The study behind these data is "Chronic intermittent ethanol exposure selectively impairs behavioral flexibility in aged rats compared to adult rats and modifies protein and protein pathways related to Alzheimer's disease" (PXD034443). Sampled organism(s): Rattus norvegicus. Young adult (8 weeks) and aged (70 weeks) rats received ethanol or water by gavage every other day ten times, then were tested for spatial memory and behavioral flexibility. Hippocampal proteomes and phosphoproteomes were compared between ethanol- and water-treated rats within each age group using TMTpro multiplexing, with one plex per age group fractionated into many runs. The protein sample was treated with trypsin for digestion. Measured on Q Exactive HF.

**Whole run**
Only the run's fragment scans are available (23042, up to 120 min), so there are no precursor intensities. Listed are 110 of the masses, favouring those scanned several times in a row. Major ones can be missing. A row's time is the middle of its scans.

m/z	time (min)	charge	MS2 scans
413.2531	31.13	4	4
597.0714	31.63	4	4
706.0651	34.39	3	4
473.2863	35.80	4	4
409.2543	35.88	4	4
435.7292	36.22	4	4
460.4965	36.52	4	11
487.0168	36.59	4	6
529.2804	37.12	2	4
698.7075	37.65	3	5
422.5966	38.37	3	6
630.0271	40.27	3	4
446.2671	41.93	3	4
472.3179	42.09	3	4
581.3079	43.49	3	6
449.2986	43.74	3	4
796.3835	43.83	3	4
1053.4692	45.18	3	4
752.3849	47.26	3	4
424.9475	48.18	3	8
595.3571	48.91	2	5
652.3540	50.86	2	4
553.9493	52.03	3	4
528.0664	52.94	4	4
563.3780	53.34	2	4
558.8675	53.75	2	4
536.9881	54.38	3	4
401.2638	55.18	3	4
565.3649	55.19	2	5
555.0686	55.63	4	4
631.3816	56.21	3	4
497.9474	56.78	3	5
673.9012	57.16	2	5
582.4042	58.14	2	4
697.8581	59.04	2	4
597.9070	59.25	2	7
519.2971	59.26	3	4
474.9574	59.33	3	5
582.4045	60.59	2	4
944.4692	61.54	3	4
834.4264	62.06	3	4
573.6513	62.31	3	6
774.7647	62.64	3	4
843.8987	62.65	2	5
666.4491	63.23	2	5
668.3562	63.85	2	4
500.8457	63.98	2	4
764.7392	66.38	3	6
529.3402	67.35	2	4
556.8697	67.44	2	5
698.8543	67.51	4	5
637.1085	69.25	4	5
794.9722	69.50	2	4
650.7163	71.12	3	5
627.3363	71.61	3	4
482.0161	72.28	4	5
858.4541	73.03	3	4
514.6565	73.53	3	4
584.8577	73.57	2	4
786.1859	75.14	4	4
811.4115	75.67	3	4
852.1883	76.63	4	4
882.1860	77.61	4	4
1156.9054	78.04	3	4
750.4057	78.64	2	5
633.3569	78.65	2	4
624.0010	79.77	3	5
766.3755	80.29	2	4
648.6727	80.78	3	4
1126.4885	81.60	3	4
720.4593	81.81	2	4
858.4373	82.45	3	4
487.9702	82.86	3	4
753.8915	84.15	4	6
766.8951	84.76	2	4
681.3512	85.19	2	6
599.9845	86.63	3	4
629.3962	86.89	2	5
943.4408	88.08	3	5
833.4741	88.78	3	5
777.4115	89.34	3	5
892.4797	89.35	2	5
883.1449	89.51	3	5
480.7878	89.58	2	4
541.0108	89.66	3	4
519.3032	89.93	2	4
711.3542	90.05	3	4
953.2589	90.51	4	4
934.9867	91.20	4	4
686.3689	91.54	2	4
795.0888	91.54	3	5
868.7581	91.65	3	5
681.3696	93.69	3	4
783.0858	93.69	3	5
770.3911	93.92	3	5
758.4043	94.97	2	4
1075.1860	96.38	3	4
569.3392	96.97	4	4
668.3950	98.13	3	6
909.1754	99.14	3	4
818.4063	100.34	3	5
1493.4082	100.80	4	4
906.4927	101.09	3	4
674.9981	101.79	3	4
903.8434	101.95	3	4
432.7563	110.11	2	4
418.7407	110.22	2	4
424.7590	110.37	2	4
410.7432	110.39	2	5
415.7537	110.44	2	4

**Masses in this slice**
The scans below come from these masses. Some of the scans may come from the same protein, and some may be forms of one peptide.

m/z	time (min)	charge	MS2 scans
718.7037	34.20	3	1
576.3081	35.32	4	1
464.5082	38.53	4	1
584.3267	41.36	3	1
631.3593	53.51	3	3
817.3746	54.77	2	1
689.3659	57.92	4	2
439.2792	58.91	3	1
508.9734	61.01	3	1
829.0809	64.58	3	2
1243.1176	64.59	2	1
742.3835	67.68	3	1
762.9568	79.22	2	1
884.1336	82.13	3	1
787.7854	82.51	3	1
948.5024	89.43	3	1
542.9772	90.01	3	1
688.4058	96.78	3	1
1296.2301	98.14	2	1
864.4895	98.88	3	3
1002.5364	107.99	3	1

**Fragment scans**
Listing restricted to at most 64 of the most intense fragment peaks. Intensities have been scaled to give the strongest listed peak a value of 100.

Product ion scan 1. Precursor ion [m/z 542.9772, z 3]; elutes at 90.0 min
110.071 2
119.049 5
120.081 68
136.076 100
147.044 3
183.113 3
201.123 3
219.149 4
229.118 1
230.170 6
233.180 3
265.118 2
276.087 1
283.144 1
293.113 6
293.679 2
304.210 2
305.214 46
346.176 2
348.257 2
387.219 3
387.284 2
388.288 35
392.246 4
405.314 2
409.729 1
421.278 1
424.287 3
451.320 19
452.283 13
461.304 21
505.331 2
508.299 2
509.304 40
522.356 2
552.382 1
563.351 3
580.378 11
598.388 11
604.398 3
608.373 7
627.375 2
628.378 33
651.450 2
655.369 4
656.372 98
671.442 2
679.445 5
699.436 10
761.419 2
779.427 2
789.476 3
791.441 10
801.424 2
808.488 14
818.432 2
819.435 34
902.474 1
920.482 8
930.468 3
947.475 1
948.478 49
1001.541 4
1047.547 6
Top candidate: no peptide assigned

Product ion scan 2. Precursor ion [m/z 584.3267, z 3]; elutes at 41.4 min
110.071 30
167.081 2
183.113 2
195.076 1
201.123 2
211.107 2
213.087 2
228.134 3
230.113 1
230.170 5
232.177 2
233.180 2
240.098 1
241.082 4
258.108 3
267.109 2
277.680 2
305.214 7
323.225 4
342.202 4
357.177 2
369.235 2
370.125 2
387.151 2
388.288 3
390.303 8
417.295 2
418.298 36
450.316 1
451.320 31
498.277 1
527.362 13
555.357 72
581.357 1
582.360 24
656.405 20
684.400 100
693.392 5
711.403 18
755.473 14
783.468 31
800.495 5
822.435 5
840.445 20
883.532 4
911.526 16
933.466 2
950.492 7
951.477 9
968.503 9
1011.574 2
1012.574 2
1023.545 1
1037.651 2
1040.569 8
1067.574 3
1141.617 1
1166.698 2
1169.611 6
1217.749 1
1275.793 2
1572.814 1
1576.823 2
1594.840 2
Top candidate: (+304.21)-IHEVQEEMK(+304.21), 0.99
From: Ubiquitin conjugation factor E4 (Ube4b, A0A8I6GAW9)
Fragment assignments: y(1) = 451.320; y(2) = 582.360; y(3) = 711.403; y(4) = 840.445; y(5) = 968.503; y(6) = 1067.574; b(1) = 418.298; b(2) = 555.357; b(3) = 684.400; b(4) = 783.468; b(5) = 911.526; b(6) = 1040.569; b(7) = 1169.611; y(3)-H2O = 693.392; y(4)-H2O = 822.435; y(5)-H2O = 950.492; y(5)-NH3 = 951.477; b(6)-NH3 = 1023.545; a(1) = 390.303; a(2) = 527.362; a(3) = 656.405; a(4) = 755.473; a(5) = 883.532; a(6) = 1012.574; a(7) = 1141.617; int. VQ = 228.134; int. QE-CO = 230.113; int. QE-H2O = 240.098; int. QE = 258.108; int. HE = 267.109; int. EVQ = 357.177; int. QEE = 387.151; H immonium = 110.071; cleaved tag = 305.214

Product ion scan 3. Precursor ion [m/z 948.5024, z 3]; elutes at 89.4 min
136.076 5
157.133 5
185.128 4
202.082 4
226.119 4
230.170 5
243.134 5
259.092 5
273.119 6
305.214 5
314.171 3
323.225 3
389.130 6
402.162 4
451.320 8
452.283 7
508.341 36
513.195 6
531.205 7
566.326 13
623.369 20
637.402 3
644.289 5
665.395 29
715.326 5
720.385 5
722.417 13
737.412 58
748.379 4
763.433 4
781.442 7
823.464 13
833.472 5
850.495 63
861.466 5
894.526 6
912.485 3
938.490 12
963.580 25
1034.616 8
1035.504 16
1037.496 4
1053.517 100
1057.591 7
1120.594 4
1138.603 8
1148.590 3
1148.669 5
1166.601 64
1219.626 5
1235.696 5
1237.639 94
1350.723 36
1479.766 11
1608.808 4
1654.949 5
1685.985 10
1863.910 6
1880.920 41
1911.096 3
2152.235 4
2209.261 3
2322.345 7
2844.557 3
Top candidate: (+304.21)-FNVGTDDIAIEESNAIINDGK(+304.21), 0.99
From: Neurexin-1 (Nrxn1, Q63372)
Fragment assignments: y(1) = 451.320; y(2) = 508.341; y(3) = 623.369; y(4) = 737.412; y(5) = 850.495; y(6) = 963.580; y(7) = 1034.616; y(8) = 1148.669; y(9) = 1235.696; b(1) = 452.283; b(2) = 566.326; b(3) = 665.395; b(4) = 722.417; b(5) = 823.464; b(6) = 938.490; b(7) = 1053.517; b(8) = 1166.601; b(9) = 1237.639; b(10) = 1350.723; b(11) = 1479.766; b(12) = 1608.808; b(15) = 1880.920; y(4)-NH3 = 720.385; y(5)-NH3 = 833.472; b(7)-H2O = 1035.504; b(8)-H2O = 1148.590; b(9)-H2O = 1219.626; b(15)-NH3 = 1863.910; a(3) = 637.402; a(8) = 1138.603; int. IA-CO = 157.133; int. IA = 185.128; int. SN = 202.082; int. IE = 243.134; int. EE = 259.092; int. SNA = 273.119; int. AIE = 314.171; int. GTDD = 389.130; int. ESNA = 402.162; cleaved tag = 305.214

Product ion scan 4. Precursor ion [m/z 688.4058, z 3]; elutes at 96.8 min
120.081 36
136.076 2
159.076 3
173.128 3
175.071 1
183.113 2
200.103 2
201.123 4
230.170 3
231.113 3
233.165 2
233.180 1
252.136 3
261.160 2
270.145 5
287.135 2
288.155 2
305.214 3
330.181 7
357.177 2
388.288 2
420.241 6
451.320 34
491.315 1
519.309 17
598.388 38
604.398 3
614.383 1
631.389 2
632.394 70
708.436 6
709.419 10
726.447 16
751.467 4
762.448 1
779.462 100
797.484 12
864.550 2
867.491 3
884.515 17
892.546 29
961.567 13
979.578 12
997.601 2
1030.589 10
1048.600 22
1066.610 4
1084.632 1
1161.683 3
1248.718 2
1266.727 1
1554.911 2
Top candidate: (+304.21)-DVIFLSSLSAQFK(+304.21), 0.99
From: Ubiquitin conjugation factor E4 (Ube4b, A0A8I6GAW9)
Fragment assignments: y(1) = 451.320; y(2) = 598.388; y(3) = 726.447; y(4) = 797.484; y(5) = 884.515; y(6) = 997.601; y(7) = 1084.632; b(1) = 420.241; b(2) = 519.309; b(3) = 632.394; b(4) = 779.462; b(5) = 892.546; b(6) = 979.578; b(7) = 1066.610; b(9) = 1266.727; y(3)-H2O = 708.436; y(3)-NH3 = 709.419; y(5)-NH3 = 867.491; b(3)-H2O = 614.383; b(6)-H2O = 961.567; b(7)-H2O = 1048.600; b(8)-H2O = 1161.683; b(9)-H2O = 1248.718; a(2) = 491.315; a(3) = 604.398; a(4) = 751.467; a(5) = 864.550; int. SA = 159.076; int. LS-CO = 173.128; int. SS = 175.071; int. LS-H2O = 183.113; int. AQ = 200.103; int. LS = 201.123; int. IF-CO = 233.165; int. IF = 261.160; int. LSS-H2O = 270.145; int. SAQ = 287.135; int. LSS = 288.155; F immonium = 120.081; cleaved tag = 305.214

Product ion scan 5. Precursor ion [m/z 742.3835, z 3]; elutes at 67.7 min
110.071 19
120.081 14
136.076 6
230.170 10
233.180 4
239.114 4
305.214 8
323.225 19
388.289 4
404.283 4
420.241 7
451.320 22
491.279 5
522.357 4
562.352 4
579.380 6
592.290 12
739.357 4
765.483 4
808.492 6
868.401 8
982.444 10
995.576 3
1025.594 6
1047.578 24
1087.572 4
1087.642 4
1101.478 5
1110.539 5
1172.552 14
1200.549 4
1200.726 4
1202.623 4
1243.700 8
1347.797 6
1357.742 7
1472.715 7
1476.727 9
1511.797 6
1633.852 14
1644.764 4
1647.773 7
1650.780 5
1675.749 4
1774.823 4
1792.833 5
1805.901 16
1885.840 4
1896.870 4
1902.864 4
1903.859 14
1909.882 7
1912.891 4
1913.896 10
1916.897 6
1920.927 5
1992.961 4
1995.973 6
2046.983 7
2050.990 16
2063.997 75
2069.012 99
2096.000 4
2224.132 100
Top candidate: unidentified

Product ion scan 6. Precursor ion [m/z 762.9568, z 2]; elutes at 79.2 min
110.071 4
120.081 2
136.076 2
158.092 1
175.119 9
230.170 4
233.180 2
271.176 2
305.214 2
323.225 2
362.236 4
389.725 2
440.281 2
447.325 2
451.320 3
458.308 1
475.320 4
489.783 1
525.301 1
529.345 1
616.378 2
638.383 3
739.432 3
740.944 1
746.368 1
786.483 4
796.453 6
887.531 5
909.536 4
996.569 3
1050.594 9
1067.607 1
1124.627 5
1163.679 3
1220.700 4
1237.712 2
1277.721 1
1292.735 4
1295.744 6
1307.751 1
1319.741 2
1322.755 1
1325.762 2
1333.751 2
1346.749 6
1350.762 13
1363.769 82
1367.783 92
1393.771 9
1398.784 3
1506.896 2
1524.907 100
Top candidate: (+304.21)-GIYTGLSAGLLR, 0.99
From: Mitochondrial 2-oxoglutarate/malate carrier protein (Slc25a11, P97700)
Fragment assignments: y(1) = 175.119; y(4) = 458.308; y(5) = 529.345; y(6) = 616.378; y(8) = 786.483; y(9) = 887.531; y(10) = 1050.594; y(11) = 1163.679; b(1) = 362.236; b(2) = 475.320; b(3) = 638.383; b(4) = 739.432; b(5) = 796.453; b(6) = 909.536; b(7) = 996.569; b(8) = 1067.607; b(9) = 1124.627; b(10) = 1237.712; y(1)-NH3 = 158.092; y(2)-NH3 = 271.176; a(2) = 447.325; p = 1524.907; Y immonium = 136.076; cleaved tag = 305.214

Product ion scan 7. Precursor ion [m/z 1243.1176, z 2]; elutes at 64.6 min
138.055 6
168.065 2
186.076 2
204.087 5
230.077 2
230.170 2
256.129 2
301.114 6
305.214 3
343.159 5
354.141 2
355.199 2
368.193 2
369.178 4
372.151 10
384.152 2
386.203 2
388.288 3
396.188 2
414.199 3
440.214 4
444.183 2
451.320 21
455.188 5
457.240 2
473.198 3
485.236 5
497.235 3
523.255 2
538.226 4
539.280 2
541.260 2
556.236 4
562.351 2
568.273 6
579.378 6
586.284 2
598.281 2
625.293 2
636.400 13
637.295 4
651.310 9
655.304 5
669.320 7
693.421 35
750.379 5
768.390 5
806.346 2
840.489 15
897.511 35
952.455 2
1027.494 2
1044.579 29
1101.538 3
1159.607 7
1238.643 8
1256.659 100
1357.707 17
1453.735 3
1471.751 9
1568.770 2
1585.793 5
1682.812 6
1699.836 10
Top candidate: IGGDAATTVNNNTPDFGFGGQK(+304.21), 0.99
From: Far upstream element-binding protein 2 (Khsrp, Q99PF5)
Fragment assignments: y(1) = 451.320; y(2) = 579.378; y(3) = 636.400; y(4) = 693.421; y(5) = 840.489; y(6) = 897.511; y(7) = 1044.579; y(8) = 1159.607; y(9) = 1256.659; y(10) = 1357.707; y(11) = 1471.751; y(12) = 1585.793; y(13) = 1699.836; b(4) = 343.159; b(5) = 414.199; b(6) = 485.236; b(7) = 586.284; y(2)-NH3 = 562.351; y(9)-H2O = 1238.643; y(11)-H2O = 1453.735; y(12)-NH3 = 1568.770; y(13)-NH3 = 1682.812; b(5)-H2O = 396.188; b(7)-H2O = 568.273; b(8)-H2O = 669.320; b(9)-H2O = 768.390; a(5) = 386.203; a(6) = 457.240; int. GGD = 230.077; int. GGDA = 301.114; int. NNNT = 444.183; cleaved tag = 305.214

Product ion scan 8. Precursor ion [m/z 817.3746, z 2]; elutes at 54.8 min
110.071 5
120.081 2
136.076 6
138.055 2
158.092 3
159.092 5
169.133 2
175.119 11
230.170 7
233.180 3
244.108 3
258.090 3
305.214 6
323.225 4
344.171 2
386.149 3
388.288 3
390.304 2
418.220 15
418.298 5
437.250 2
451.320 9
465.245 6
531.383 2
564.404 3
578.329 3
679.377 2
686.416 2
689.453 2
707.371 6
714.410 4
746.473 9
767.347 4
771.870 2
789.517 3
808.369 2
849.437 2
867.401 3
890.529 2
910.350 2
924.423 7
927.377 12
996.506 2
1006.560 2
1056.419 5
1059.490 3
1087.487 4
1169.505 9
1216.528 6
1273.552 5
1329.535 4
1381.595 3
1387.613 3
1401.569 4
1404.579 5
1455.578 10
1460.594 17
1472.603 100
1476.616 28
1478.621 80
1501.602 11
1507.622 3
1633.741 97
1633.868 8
Top candidate: (+304.21)-C(+57.02)LEC(+57.02)GYEGWR, 0.99
From: Ubiquitin carboxyl-terminal hydrolase 47 (Usp47, A0A8I6A571)
Fragment assignments: y(1) = 175.119; y(3) = 418.220; y(6) = 767.347; y(7) = 927.377; y(8) = 1056.419; y(9) = 1169.505; b(1) = 465.245; b(2) = 578.329; b(3) = 707.371; b(4) = 867.401; b(5) = 924.423; b(6) = 1087.487; b(7) = 1216.528; b(8) = 1273.552; y(1)-NH3 = 158.092; y(2)-NH3 = 344.171; y(7)-NH3 = 910.350; a(1) = 437.250; a(3) = 679.377; a(6) = 1059.490; p-H2O 2+ = 808.369; p = 1633.741; Y immonium = 136.076; W immonium = 159.092; cleaved tag = 305.214

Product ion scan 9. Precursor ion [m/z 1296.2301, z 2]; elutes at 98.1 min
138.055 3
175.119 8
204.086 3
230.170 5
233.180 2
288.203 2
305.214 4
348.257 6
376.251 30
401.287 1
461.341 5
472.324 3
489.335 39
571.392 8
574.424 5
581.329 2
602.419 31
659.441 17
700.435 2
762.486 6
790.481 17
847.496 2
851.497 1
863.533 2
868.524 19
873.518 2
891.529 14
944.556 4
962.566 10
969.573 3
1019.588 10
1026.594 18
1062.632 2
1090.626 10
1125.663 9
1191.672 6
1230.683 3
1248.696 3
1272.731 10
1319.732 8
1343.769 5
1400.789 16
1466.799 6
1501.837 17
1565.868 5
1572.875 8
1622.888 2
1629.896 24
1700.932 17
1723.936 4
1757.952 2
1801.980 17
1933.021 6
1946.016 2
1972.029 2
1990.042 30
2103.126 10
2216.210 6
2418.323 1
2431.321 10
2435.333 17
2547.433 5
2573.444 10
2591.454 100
Top candidate: (+304.21)-ALIGMTAGATGAFVGTPAEVALIR, 0.99
From: a variant or close relative of Mitochondrial 2-oxoglutarate/malate carrier protein (Slc25a11, P97700)
Fragment assignments: y(1) = 175.119; y(2) = 288.203; y(3) = 401.287; y(4) = 472.324; y(5) = 571.392; y(6) = 700.435; y(8) = 868.524; y(9) = 969.573; y(10) = 1026.594; y(11) = 1125.663; y(12) = 1272.731; y(13) = 1343.769; y(14) = 1400.789; y(15) = 1501.837; y(16) = 1572.875; y(17) = 1629.896; y(18) = 1700.932; y(19) = 1801.980; y(20) = 1933.021; y(21) = 1990.042; y(22) = 2103.126; y(23) = 2216.210; b(1) = 376.251; b(2) = 489.335; b(3) = 602.419; b(4) = 659.441; b(5) = 790.481; b(6) = 891.529; b(7) = 962.566; b(8) = 1019.588; b(9) = 1090.626; b(10) = 1191.672; b(11) = 1248.696; b(12) = 1319.732; b(13) = 1466.799; b(14) = 1565.868; b(15) = 1622.888; b(16) = 1723.936; y(8)-NH3 = 851.497; y(21)-H2O = 1972.029; b(6)-H2O = 873.518; b(7)-H2O = 944.556; b(11)-H2O = 1230.683; a(1) = 348.257; a(2) = 461.341; a(3) = 574.424; a(5) = 762.486; a(6) = 863.533; a(9) = 1062.632; p = 2591.454; int. PAEVAL = 581.329; cleaved tag = 305.214

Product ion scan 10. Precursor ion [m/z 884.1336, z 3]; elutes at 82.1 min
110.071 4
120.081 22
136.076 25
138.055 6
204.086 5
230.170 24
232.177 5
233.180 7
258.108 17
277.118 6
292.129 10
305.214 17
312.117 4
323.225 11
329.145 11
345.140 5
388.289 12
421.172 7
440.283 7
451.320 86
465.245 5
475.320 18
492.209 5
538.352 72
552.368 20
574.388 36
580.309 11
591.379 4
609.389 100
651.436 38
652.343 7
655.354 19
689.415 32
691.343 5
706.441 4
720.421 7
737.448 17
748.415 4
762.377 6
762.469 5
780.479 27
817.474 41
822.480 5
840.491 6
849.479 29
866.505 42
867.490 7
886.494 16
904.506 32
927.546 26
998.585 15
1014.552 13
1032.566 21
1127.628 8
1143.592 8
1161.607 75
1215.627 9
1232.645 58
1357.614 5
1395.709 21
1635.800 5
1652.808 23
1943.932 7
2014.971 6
Top candidate: (+304.21)-GIVDQSQQ(+0.98)AYQEAFEISK(+304.21), 0.99
From: 14-3-3 protein zeta/delta (Ywhaz, P63102)
Fragment assignments: y(1) = 451.320; y(2) = 538.352; y(3) = 651.436; y(4) = 780.479; y(5) = 927.546; y(6) = 998.585; y(7) = 1127.628; b(2) = 475.320; b(3) = 574.388; b(4) = 689.415; b(5) = 817.474; b(6) = 904.506; b(7) = 1032.566; b(8) = 1161.607; b(9) = 1232.645; b(10) = 1395.709; b(12) = 1652.808; y(4)-H2O = 762.469; b(6)-H2O = 886.494; b(7)-H2O = 1014.552; b(8)-H2O = 1143.592; b(9)-NH3 = 1215.627; int. QQ(+0.98) = 258.108; int. FE = 277.118; int. YQ = 292.129; int. QQ(+0.98)A = 329.145; int. SQQ(+0.98) = 345.140; int. YQE = 421.172; int. QQ(+0.98)AY = 492.209; F immonium = 120.081; Y immonium = 136.076; cleaved tag = 305.214

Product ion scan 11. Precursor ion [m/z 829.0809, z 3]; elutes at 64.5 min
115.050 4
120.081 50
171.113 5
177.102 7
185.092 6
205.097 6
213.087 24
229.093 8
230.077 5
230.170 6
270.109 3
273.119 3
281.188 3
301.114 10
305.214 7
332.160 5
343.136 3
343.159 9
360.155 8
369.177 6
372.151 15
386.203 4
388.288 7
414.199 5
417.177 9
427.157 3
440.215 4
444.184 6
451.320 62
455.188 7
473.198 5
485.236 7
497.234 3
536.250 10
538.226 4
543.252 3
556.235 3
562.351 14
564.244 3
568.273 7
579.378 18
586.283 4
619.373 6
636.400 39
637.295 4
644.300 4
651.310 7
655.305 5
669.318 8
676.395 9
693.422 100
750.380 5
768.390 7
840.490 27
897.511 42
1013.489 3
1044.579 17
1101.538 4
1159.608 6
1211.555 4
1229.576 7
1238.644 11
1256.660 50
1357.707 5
The same neutral mass as scan 7, at another charge and at about the same time. The peaks in common include scan 7's y(3), y(4), y(5), y(6), y(7), y(8), y(9) and y(10).
Top candidate: IGGDAATTVNNNTPDFGFGGQK(+304.21), 0.99
From: Far upstream element-binding protein 2 (Khsrp, Q99PF5)
Fragment assignments: y(1) = 451.320; y(2) = 579.378; y(3) = 636.400; y(4) = 693.422; y(5) = 840.490; y(6) = 897.511; y(7) = 1044.579; y(8) = 1159.608; y(9) = 1256.660; y(10) = 1357.707; b(2) = 171.113; b(4) = 343.159; b(5) = 414.199; b(6) = 485.236; b(7) = 586.283; b(13) = 1229.576; y(2)-NH3 = 562.351; y(3)-NH3 = 619.373; y(4)-NH3 = 676.395; y(9)-H2O = 1238.644; b(7)-H2O = 568.273; b(8)-H2O = 669.318; b(9)-H2O = 768.390; b(13)-H2O = 1211.555; a(5) = 386.203; int. GG = 115.050; int. FG-CO = 177.102; int. PD-CO = 185.092; int. FG = 205.097; int. PD = 213.087; int. NN = 229.093; int. GGD = 230.077; int. GGDA = 301.114; int. NNN = 343.136; int. PDF = 360.155; int. PDFG = 417.177; int. NNNT = 444.184; int. PDFGF = 564.244; F immonium = 120.081; cleaved tag = 305.214

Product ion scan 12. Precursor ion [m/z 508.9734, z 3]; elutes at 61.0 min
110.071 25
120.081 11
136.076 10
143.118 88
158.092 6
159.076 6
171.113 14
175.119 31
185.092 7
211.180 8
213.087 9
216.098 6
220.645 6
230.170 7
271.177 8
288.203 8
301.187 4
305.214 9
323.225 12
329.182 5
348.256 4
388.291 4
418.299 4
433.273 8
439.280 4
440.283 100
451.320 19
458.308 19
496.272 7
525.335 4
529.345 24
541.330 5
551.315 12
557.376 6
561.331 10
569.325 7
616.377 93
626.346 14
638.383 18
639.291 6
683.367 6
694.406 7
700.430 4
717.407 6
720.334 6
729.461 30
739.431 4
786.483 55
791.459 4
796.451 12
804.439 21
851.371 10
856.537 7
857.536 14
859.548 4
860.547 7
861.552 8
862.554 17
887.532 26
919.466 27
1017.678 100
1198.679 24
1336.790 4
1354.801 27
Same neutral mass as scan 6, in a different charge state, but 18 min earlier. Recurring here: scan 6's b(4), b(5), y(1), y(4), y(5), y(6), y(8) and y(9).
Top candidate: (+304.21)-GIYTGLSAGLLR, 0.98
From: Mitochondrial 2-oxoglutarate/malate carrier protein (Slc25a11, P97700)
Fragment assignments: y(1) = 175.119; y(2) = 288.203; y(4) = 458.308; y(5) = 529.345; y(6) = 616.377; y(7) = 729.461; y(8) = 786.483; y(9) = 887.532; b(3) = 638.383; b(4) = 739.431; b(5) = 796.451; y(1)-NH3 = 158.092; y(2)-NH3 = 271.177; int. SAG = 216.098; int. GLSA = 329.182; Y immonium = 136.076; cleaved tag = 305.214

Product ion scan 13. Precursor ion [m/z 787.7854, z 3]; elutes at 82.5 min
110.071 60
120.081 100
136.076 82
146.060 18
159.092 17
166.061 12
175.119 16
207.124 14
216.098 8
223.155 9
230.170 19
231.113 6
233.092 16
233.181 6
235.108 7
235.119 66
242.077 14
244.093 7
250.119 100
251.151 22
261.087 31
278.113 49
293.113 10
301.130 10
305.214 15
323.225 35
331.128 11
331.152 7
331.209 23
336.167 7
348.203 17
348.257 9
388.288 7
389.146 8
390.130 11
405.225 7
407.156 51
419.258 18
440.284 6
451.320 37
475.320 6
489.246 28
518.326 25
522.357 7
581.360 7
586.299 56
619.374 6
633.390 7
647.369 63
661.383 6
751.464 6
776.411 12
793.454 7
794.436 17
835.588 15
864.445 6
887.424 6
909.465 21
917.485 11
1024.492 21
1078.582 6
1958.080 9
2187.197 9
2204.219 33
Top candidate: (+304.21)-GIFNGFSITLK(+304.21)EDGVR, 0.90
From: Solute carrier family 25 member 3 (Slc25a3, P16036)
Fragment assignments: y(1) = 175.119; y(3) = 331.209; b(2) = 475.320; b(5) = 793.454; F immonium = 120.081; cleaved tag = 305.214

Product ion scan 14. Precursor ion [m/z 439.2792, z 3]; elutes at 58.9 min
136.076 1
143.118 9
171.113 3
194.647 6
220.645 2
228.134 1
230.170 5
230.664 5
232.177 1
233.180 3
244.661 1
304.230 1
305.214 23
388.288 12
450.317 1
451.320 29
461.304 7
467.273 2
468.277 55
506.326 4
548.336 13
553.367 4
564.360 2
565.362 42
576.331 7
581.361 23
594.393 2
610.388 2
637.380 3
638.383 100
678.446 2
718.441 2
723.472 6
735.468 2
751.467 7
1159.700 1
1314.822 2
Top candidate: (+304.21)-YIGGVAK(+304.21), 0.90
From: Neurexin-1 (Nrxn1, Q63372)
Fragment assignments: y(1) = 451.320; y(4) = 678.446; y(5) = 735.468; b(1) = 468.277; b(2) = 581.361; b(3) = 638.383; y(5)-NH3 = 718.441; a(2) = 553.367; a(3) = 610.388; int. IG-CO = 143.118; int. IG = 171.113; int. IGG = 228.134; Y immonium = 136.076; cleaved tag = 305.214

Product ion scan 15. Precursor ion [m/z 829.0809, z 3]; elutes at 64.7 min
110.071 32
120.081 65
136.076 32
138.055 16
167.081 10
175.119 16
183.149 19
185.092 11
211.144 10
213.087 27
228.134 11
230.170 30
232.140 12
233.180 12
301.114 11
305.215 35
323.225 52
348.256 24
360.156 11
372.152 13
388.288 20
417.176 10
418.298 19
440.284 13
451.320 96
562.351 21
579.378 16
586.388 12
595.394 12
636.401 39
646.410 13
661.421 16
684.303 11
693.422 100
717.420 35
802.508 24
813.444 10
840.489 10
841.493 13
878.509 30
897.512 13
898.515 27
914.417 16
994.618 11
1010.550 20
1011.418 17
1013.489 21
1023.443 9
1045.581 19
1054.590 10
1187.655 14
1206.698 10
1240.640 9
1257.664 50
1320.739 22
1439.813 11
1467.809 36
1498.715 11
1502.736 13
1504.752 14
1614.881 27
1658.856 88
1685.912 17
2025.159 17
Same precursor as scan 11 and at about the same time. Shared peaks include scan 11's y(1), y(2), y(3), y(4), y(5) and y(6).
Top candidate: IGGDAATTVNNNTPDFGFGGQK(+304.21), 0.90
From: Far upstream element-binding protein 2 (Khsrp, Q99PF5)
Fragment assignments: y(1) = 451.320; y(2) = 579.378; y(3) = 636.401; y(4) = 693.422; y(5) = 840.489; y(6) = 897.512; b(3) = 228.134; y(2)-NH3 = 562.351; int. GGDA = 301.114; int. PDF = 360.156; int. PDFG = 417.176; F immonium = 120.081; cleaved tag = 305.215

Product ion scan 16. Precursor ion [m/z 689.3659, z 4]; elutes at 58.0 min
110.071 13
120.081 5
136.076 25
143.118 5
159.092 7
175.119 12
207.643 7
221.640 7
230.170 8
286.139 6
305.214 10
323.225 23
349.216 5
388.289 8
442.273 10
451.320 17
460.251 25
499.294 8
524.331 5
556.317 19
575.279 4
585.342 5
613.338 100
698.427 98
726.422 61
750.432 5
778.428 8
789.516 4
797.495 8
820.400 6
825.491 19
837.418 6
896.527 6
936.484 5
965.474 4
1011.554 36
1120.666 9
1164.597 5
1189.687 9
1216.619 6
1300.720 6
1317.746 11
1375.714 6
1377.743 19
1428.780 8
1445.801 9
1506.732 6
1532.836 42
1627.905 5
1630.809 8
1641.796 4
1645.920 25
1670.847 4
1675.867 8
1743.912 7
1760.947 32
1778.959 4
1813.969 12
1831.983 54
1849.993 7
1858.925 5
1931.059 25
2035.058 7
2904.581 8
Top candidate: (+304.21)-HGGGIVADLSQQS(+79.97)LK(+304.21)DGVER, 0.98
From: Protein phosphatase 1 regulatory subunit 7 (Ppp1r7, Q5HZV9)
Fragment assignments: y(1) = 175.119; y(4) = 460.251; y(5) = 575.279; y(7) = 1120.666; y(11) = 1630.809; y(13) = 1858.925; b(1) = 442.273; b(1) 2+ = 221.640; b(2) = 499.294; b(3) = 556.317; b(4) = 613.338; b(5) = 726.422; b(6) = 825.491; b(7) = 896.527; b(8) = 1011.554; y(8)-H3PO4 = 1189.687; y(9)-H3PO4 = 1317.746; y(10)-H3PO4 = 1445.801; y(11)-H3PO4 = 1532.836; y(12)-H3PO4 = 1645.920; y(13)-H3PO4 = 1760.947; y(14)-H3PO4 = 1831.983; y(15)-H3PO4 = 1931.059; a(4) = 585.342; a(5) = 698.427; a(6) = 797.495; int. VAD = 286.139; H immonium = 110.071; cleaved tag = 305.214

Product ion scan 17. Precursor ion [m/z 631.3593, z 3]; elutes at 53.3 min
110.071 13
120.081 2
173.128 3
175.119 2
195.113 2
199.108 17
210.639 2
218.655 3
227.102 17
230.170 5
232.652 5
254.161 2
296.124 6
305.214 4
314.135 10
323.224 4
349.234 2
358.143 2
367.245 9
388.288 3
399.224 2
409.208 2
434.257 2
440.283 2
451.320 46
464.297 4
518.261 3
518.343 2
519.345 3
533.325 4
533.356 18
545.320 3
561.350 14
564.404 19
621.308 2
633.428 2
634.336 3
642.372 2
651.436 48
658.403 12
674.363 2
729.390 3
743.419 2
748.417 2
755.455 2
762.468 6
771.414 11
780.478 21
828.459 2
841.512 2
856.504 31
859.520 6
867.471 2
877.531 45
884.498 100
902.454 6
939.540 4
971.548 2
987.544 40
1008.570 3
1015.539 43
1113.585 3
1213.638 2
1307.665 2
Top candidate: LPRPPPPEMPESLK(+304.21), 0.99
From: Solute carrier family 25 member 3 (Slc25a3, P16036)
Fragment assignments: y(1) = 451.320; y(2) = 564.404; y(3) = 651.436; y(4) = 780.478; y(5) = 877.531; y(6) = 1008.570; b(3) = 367.245; b(4) = 464.297; b(4) 2+ = 232.652; b(5) = 561.350; b(6) = 658.403; b(7) = 755.455; b(8) = 884.498; b(9) = 1015.539; y(3)-H2O = 633.428; y(4)-H2O = 762.468; y(5)-H2O = 859.520; b(3)-H2O = 349.234; b(3)-H2O 2+ = 175.119; b(8)-NH3 = 867.471; a(5) = 533.356; a(8) = 856.504; a(9) = 987.544; int. PP = 195.113; int. PE-CO = 199.108; int. PE = 227.102; int. PR = 254.161; int. PES-H2O = 296.124; int. PES = 314.135; int. PEM = 358.143; int. PPPPE = 518.261; int. PRPPP = 545.320; int. PRPPPP = 642.372; cleaved tag = 305.214

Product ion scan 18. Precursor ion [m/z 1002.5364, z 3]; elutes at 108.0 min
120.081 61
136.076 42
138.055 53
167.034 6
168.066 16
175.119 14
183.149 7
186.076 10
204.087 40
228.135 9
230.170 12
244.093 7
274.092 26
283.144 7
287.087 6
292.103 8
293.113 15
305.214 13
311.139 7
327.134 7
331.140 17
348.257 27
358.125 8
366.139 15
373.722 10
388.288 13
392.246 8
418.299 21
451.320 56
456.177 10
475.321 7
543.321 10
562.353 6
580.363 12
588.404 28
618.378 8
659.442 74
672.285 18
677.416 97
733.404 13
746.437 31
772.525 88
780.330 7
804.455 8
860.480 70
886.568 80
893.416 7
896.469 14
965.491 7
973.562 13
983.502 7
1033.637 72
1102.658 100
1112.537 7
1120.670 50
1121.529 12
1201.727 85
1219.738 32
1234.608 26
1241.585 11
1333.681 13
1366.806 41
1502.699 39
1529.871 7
Top candidate: (+304.21)-LGLALNFSVFYYEILNS(+79.97)PEK(+304.21), 0.99
From: 14-3-3 protein zeta/delta (Ywhaz, P63102) (or a close relative)
Fragment assignments: y(1) = 451.320; y(2) = 580.363; y(3) = 677.416; b(1) = 418.299; b(2) = 475.321; b(3) = 588.404; b(4) = 659.442; b(5) = 772.525; b(6) = 886.568; b(7) = 1033.637; b(8) = 1120.670; b(9) = 1219.738; b(10) = 1366.806; b(11) = 1529.871; y(2)-H2O = 562.353; y(4)-H3PO4 = 746.437; y(4)-H3PO4 2+ = 373.722; y(5)-H3PO4 = 860.480; y(6)-H3PO4 = 973.562; b(8)-H2O = 1102.658; b(9)-H2O = 1201.727; int. LN = 228.135; int. FY-CO = 283.144; int. YE = 293.113; int. FY = 311.139; int. YY = 327.134; int. YYE = 456.177; F immonium = 120.081; Y immonium = 136.076; cleaved tag = 305.214

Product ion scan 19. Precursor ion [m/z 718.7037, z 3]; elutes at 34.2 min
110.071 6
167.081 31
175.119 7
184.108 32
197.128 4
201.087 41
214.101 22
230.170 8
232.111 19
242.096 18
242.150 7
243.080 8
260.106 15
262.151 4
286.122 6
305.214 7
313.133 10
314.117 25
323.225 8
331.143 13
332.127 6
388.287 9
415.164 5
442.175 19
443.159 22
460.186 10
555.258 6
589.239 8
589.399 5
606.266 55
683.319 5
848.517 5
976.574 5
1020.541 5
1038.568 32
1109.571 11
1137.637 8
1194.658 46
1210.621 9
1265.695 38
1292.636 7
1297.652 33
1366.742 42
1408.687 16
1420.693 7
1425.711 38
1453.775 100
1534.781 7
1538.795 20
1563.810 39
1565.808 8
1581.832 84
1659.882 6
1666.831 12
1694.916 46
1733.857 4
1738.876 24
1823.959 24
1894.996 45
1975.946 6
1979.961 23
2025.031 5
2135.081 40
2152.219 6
Top candidate: QMAEIQSTAGVK(+304.21)PSC(+57.02)SR, 0.99
From: Neurexin-1 (Nrxn1, Q63372)
Fragment assignments: y(1) = 175.119; y(2) = 262.151; y(5) = 606.266; y(6) = 1038.568; y(7) = 1137.637; y(8) = 1194.658; y(9) = 1265.695; y(10) = 1366.742; y(11) = 1453.775; y(12) = 1581.832; y(13) = 1694.916; y(14) = 1823.959; y(15) = 1894.996; b(2) = 260.106; b(3) = 331.143; b(4) = 460.186; y(5)-NH3 = 589.239; y(12)-H2O = 1563.810; b(2)-H2O = 242.096; b(2)-NH3 = 243.080; b(3)-H2O = 313.133; b(3)-NH3 = 314.117; b(4)-H2O = 442.175; b(4)-NH3 = 443.159; b(5)-H2O = 555.258; b(6)-H2O = 683.319; a(2) = 232.111; int. AE = 201.087; int. IQ = 242.150; int. MAE = 332.127; int. GVK(+304.21) = 589.399; cleaved tag = 305.214

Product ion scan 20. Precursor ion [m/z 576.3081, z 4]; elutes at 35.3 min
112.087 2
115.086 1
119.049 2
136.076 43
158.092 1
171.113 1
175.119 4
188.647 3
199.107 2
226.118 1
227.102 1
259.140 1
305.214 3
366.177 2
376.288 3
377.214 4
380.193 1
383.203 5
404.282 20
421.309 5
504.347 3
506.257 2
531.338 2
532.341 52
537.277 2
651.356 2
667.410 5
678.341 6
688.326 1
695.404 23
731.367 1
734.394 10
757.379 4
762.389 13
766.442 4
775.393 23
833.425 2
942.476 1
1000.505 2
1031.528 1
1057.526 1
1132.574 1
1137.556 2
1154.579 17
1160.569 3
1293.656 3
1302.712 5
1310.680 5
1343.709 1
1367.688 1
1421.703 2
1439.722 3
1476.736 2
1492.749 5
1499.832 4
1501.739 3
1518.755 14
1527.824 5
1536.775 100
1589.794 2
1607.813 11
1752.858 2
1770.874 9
Top candidate: (+304.21)-VQYAPERPGPQPTAETTR, 0.99
From: Beta-arrestin-1 (Arrb1, P29066)
Fragment assignments: y(1) = 175.119; y(3) = 377.214; y(4) = 506.257; y(6) = 678.341; y(7) = 775.393; y(9) = 1000.505; y(10) = 1057.526; y(11) = 1154.579; y(12) = 1310.680; y(13) = 1439.722; y(14) = 1536.775; y(15) = 1607.813; y(16) = 1770.874; b(1) = 404.282; b(2) = 532.341; b(3) = 695.404; b(4) = 766.442; b(9) = 1302.712; b(11) = 1527.824; y(1)-NH3 = 158.092; y(2)-NH3 = 259.140; y(7)-H2O = 757.379; y(11)-NH3 = 1137.556; y(12)-NH3 = 1293.656; y(13)-H2O = 1421.703; y(14)-H2O = 1518.755; y(15)-H2O = 1589.794; y(16)-H2O = 1752.858; a(1) = 376.288; a(2) = 504.347; a(3) = 667.410; a(11) = 1499.832; int. PT-CO = 171.113; int. PT = 199.107; int. PQ = 226.118; int. PE = 227.102; int. PGPQ = 380.193; int. PER = 383.203; int. PERPG = 537.277; R-NH3 immonium = 112.087; Y immonium = 136.076; cleaved tag = 305.214

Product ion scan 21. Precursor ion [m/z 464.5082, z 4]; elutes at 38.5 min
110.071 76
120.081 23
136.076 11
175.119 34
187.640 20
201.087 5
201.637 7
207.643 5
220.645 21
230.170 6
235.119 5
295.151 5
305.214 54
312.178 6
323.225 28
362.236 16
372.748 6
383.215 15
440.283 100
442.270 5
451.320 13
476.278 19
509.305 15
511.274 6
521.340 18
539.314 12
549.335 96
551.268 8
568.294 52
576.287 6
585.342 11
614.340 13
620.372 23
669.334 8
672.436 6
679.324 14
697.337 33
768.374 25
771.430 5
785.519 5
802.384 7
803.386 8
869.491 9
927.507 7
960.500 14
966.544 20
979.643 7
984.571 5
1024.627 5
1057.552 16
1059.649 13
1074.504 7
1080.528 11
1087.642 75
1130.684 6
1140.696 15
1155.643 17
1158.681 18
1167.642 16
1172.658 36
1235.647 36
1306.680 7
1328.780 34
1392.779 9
Top candidate: unknown

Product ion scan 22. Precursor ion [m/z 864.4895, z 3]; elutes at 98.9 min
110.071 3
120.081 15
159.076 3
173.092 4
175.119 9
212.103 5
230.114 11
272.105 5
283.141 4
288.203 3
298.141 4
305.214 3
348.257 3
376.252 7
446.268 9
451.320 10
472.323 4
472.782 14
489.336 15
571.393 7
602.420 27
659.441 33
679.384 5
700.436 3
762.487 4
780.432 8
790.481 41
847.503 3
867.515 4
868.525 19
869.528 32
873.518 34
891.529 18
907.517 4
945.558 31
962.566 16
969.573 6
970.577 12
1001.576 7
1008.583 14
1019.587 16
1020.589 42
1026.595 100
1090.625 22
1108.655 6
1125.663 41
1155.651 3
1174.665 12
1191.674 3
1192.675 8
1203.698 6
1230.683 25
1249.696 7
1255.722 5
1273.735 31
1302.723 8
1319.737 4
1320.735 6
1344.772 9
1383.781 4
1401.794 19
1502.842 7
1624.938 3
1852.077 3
The same neutral mass as scan 9, in a different charge state. Recurring here: that scan's y(2), y(4), y(5), y(6), y(8), y(9), y(10) and y(11).
Top candidate: (+304.21)-ALIGMTAGATGAFVGTPAEVALIR, 0.99
From: a variant or close relative of Mitochondrial 2-oxoglutarate/malate carrier protein (Slc25a11, P97700)
Fragment assignments: y(1) = 175.119; y(2) = 288.203; y(4) = 472.323; y(5) = 571.393; y(6) = 700.436; y(8) = 868.525; y(9) = 969.573; y(10) = 1026.595; y(11) = 1125.663; b(1) = 376.252; b(2) = 489.336; b(3) = 602.420; b(4) = 659.441; b(5) = 790.481; b(6) = 891.529; b(7) = 962.566; b(8) = 1019.587; b(9) = 1090.625; b(10) = 1191.674; b(12) = 1319.737; y(10)-H2O = 1008.583; b(6)-H2O = 873.518; b(8)-H2O = 1001.576; b(11)-H2O = 1230.683; a(1) = 348.257; a(5) = 762.487; int. TG = 159.076; int. TA = 173.092; int. TAG-H2O = 212.103; int. TAG = 230.114; int. PAE = 298.141; F immonium = 120.081; cleaved tag = 305.214; b(12) 13C = 1320.735

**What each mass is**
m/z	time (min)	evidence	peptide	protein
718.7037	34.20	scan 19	QMAEIQSTAGVK(+304.21)PSC(+57.02)SR	Nrxn1
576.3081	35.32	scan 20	(+304.21)-VQYAPERPGPQPTAETTR	Arrb1
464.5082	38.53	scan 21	unknown	-
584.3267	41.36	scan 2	(+304.21)-IHEVQEEMK(+304.21)	Ube4b
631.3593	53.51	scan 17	LPRPPPPEMPESLK(+304.21)	Slc25a3
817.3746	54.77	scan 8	(+304.21)-C(+57.02)LEC(+57.02)GYEGWR	Usp47
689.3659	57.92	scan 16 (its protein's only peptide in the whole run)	(+304.21)-HGGGIVADLSQQS(+79.97)LK(+304.21)DGVER	Ppp1r7 (rests on one peptide)
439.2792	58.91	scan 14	(+304.21)-YIGGVAK(+304.21)	Nrxn1
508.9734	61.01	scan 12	(+304.21)-GIYTGLSAGLLR	Slc25a11
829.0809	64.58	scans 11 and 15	IGGDAATTVNNNTPDFGFGGQK(+304.21)	Khsrp
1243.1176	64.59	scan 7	IGGDAATTVNNNTPDFGFGGQK(+304.21)	Khsrp
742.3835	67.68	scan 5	unknown	-
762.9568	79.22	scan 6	(+304.21)-GIYTGLSAGLLR	Slc25a11
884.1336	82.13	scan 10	(+304.21)-GIVDQSQQ(+0.98)AYQEAFEISK(+304.21)	Ywhaz
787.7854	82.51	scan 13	(+304.21)-GIFNGFSITLK(+304.21)EDGVR	Slc25a3
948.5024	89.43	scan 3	(+304.21)-FNVGTDDIAIEESNAIINDGK(+304.21)	Nrxn1
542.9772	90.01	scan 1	unknown	-
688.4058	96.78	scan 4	(+304.21)-DVIFLSSLSAQFK(+304.21)	Ube4b
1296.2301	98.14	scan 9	(+304.21)-ALIGMTAGATGAFVGTPAEVALIR	a variant or close relative of Slc25a11
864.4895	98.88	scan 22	(+304.21)-ALIGMTAGATGAFVGTPAEVALIR	a variant or close relative of Slc25a11
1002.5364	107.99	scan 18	(+304.21)-LGLALNFSVFYYEILNS(+79.97)PEK(+304.21)	Ywhaz (or a close relative)

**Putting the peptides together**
- Scans 2 and 4: 2 peptides of Ubiquitin conjugation factor E4 (Ube4b, A0A8I6GAW9). These scans cover residues 176-188 and 1134-1142 of its 1388 residues.
- Scans 3, 14 and 19: 3 peptides of Neurexin-1 (Nrxn1, Q63372). These scans cover residues 681-697, 1050-1056 and 1214-1234 of its 1530 residues.
- Scans 6, 9, 12 and 22: 2 peptides of Mitochondrial 2-oxoglutarate/malate carrier protein (Slc25a11, P97700) or of its close relatives.
- Scans 10 and 18: 2 peptides of 14-3-3 protein zeta/delta (Ywhaz, P63102). These scans cover residues 140-157 and 168-187 of its 245 residues. 1 of the peptides could also come from a close relative.
- Scans 13 and 17: 2 peptides of Solute carrier family 25 member 3 (Slc25a3, P16036). These scans cover residues 96-111 and 336-349 of its 356 residues.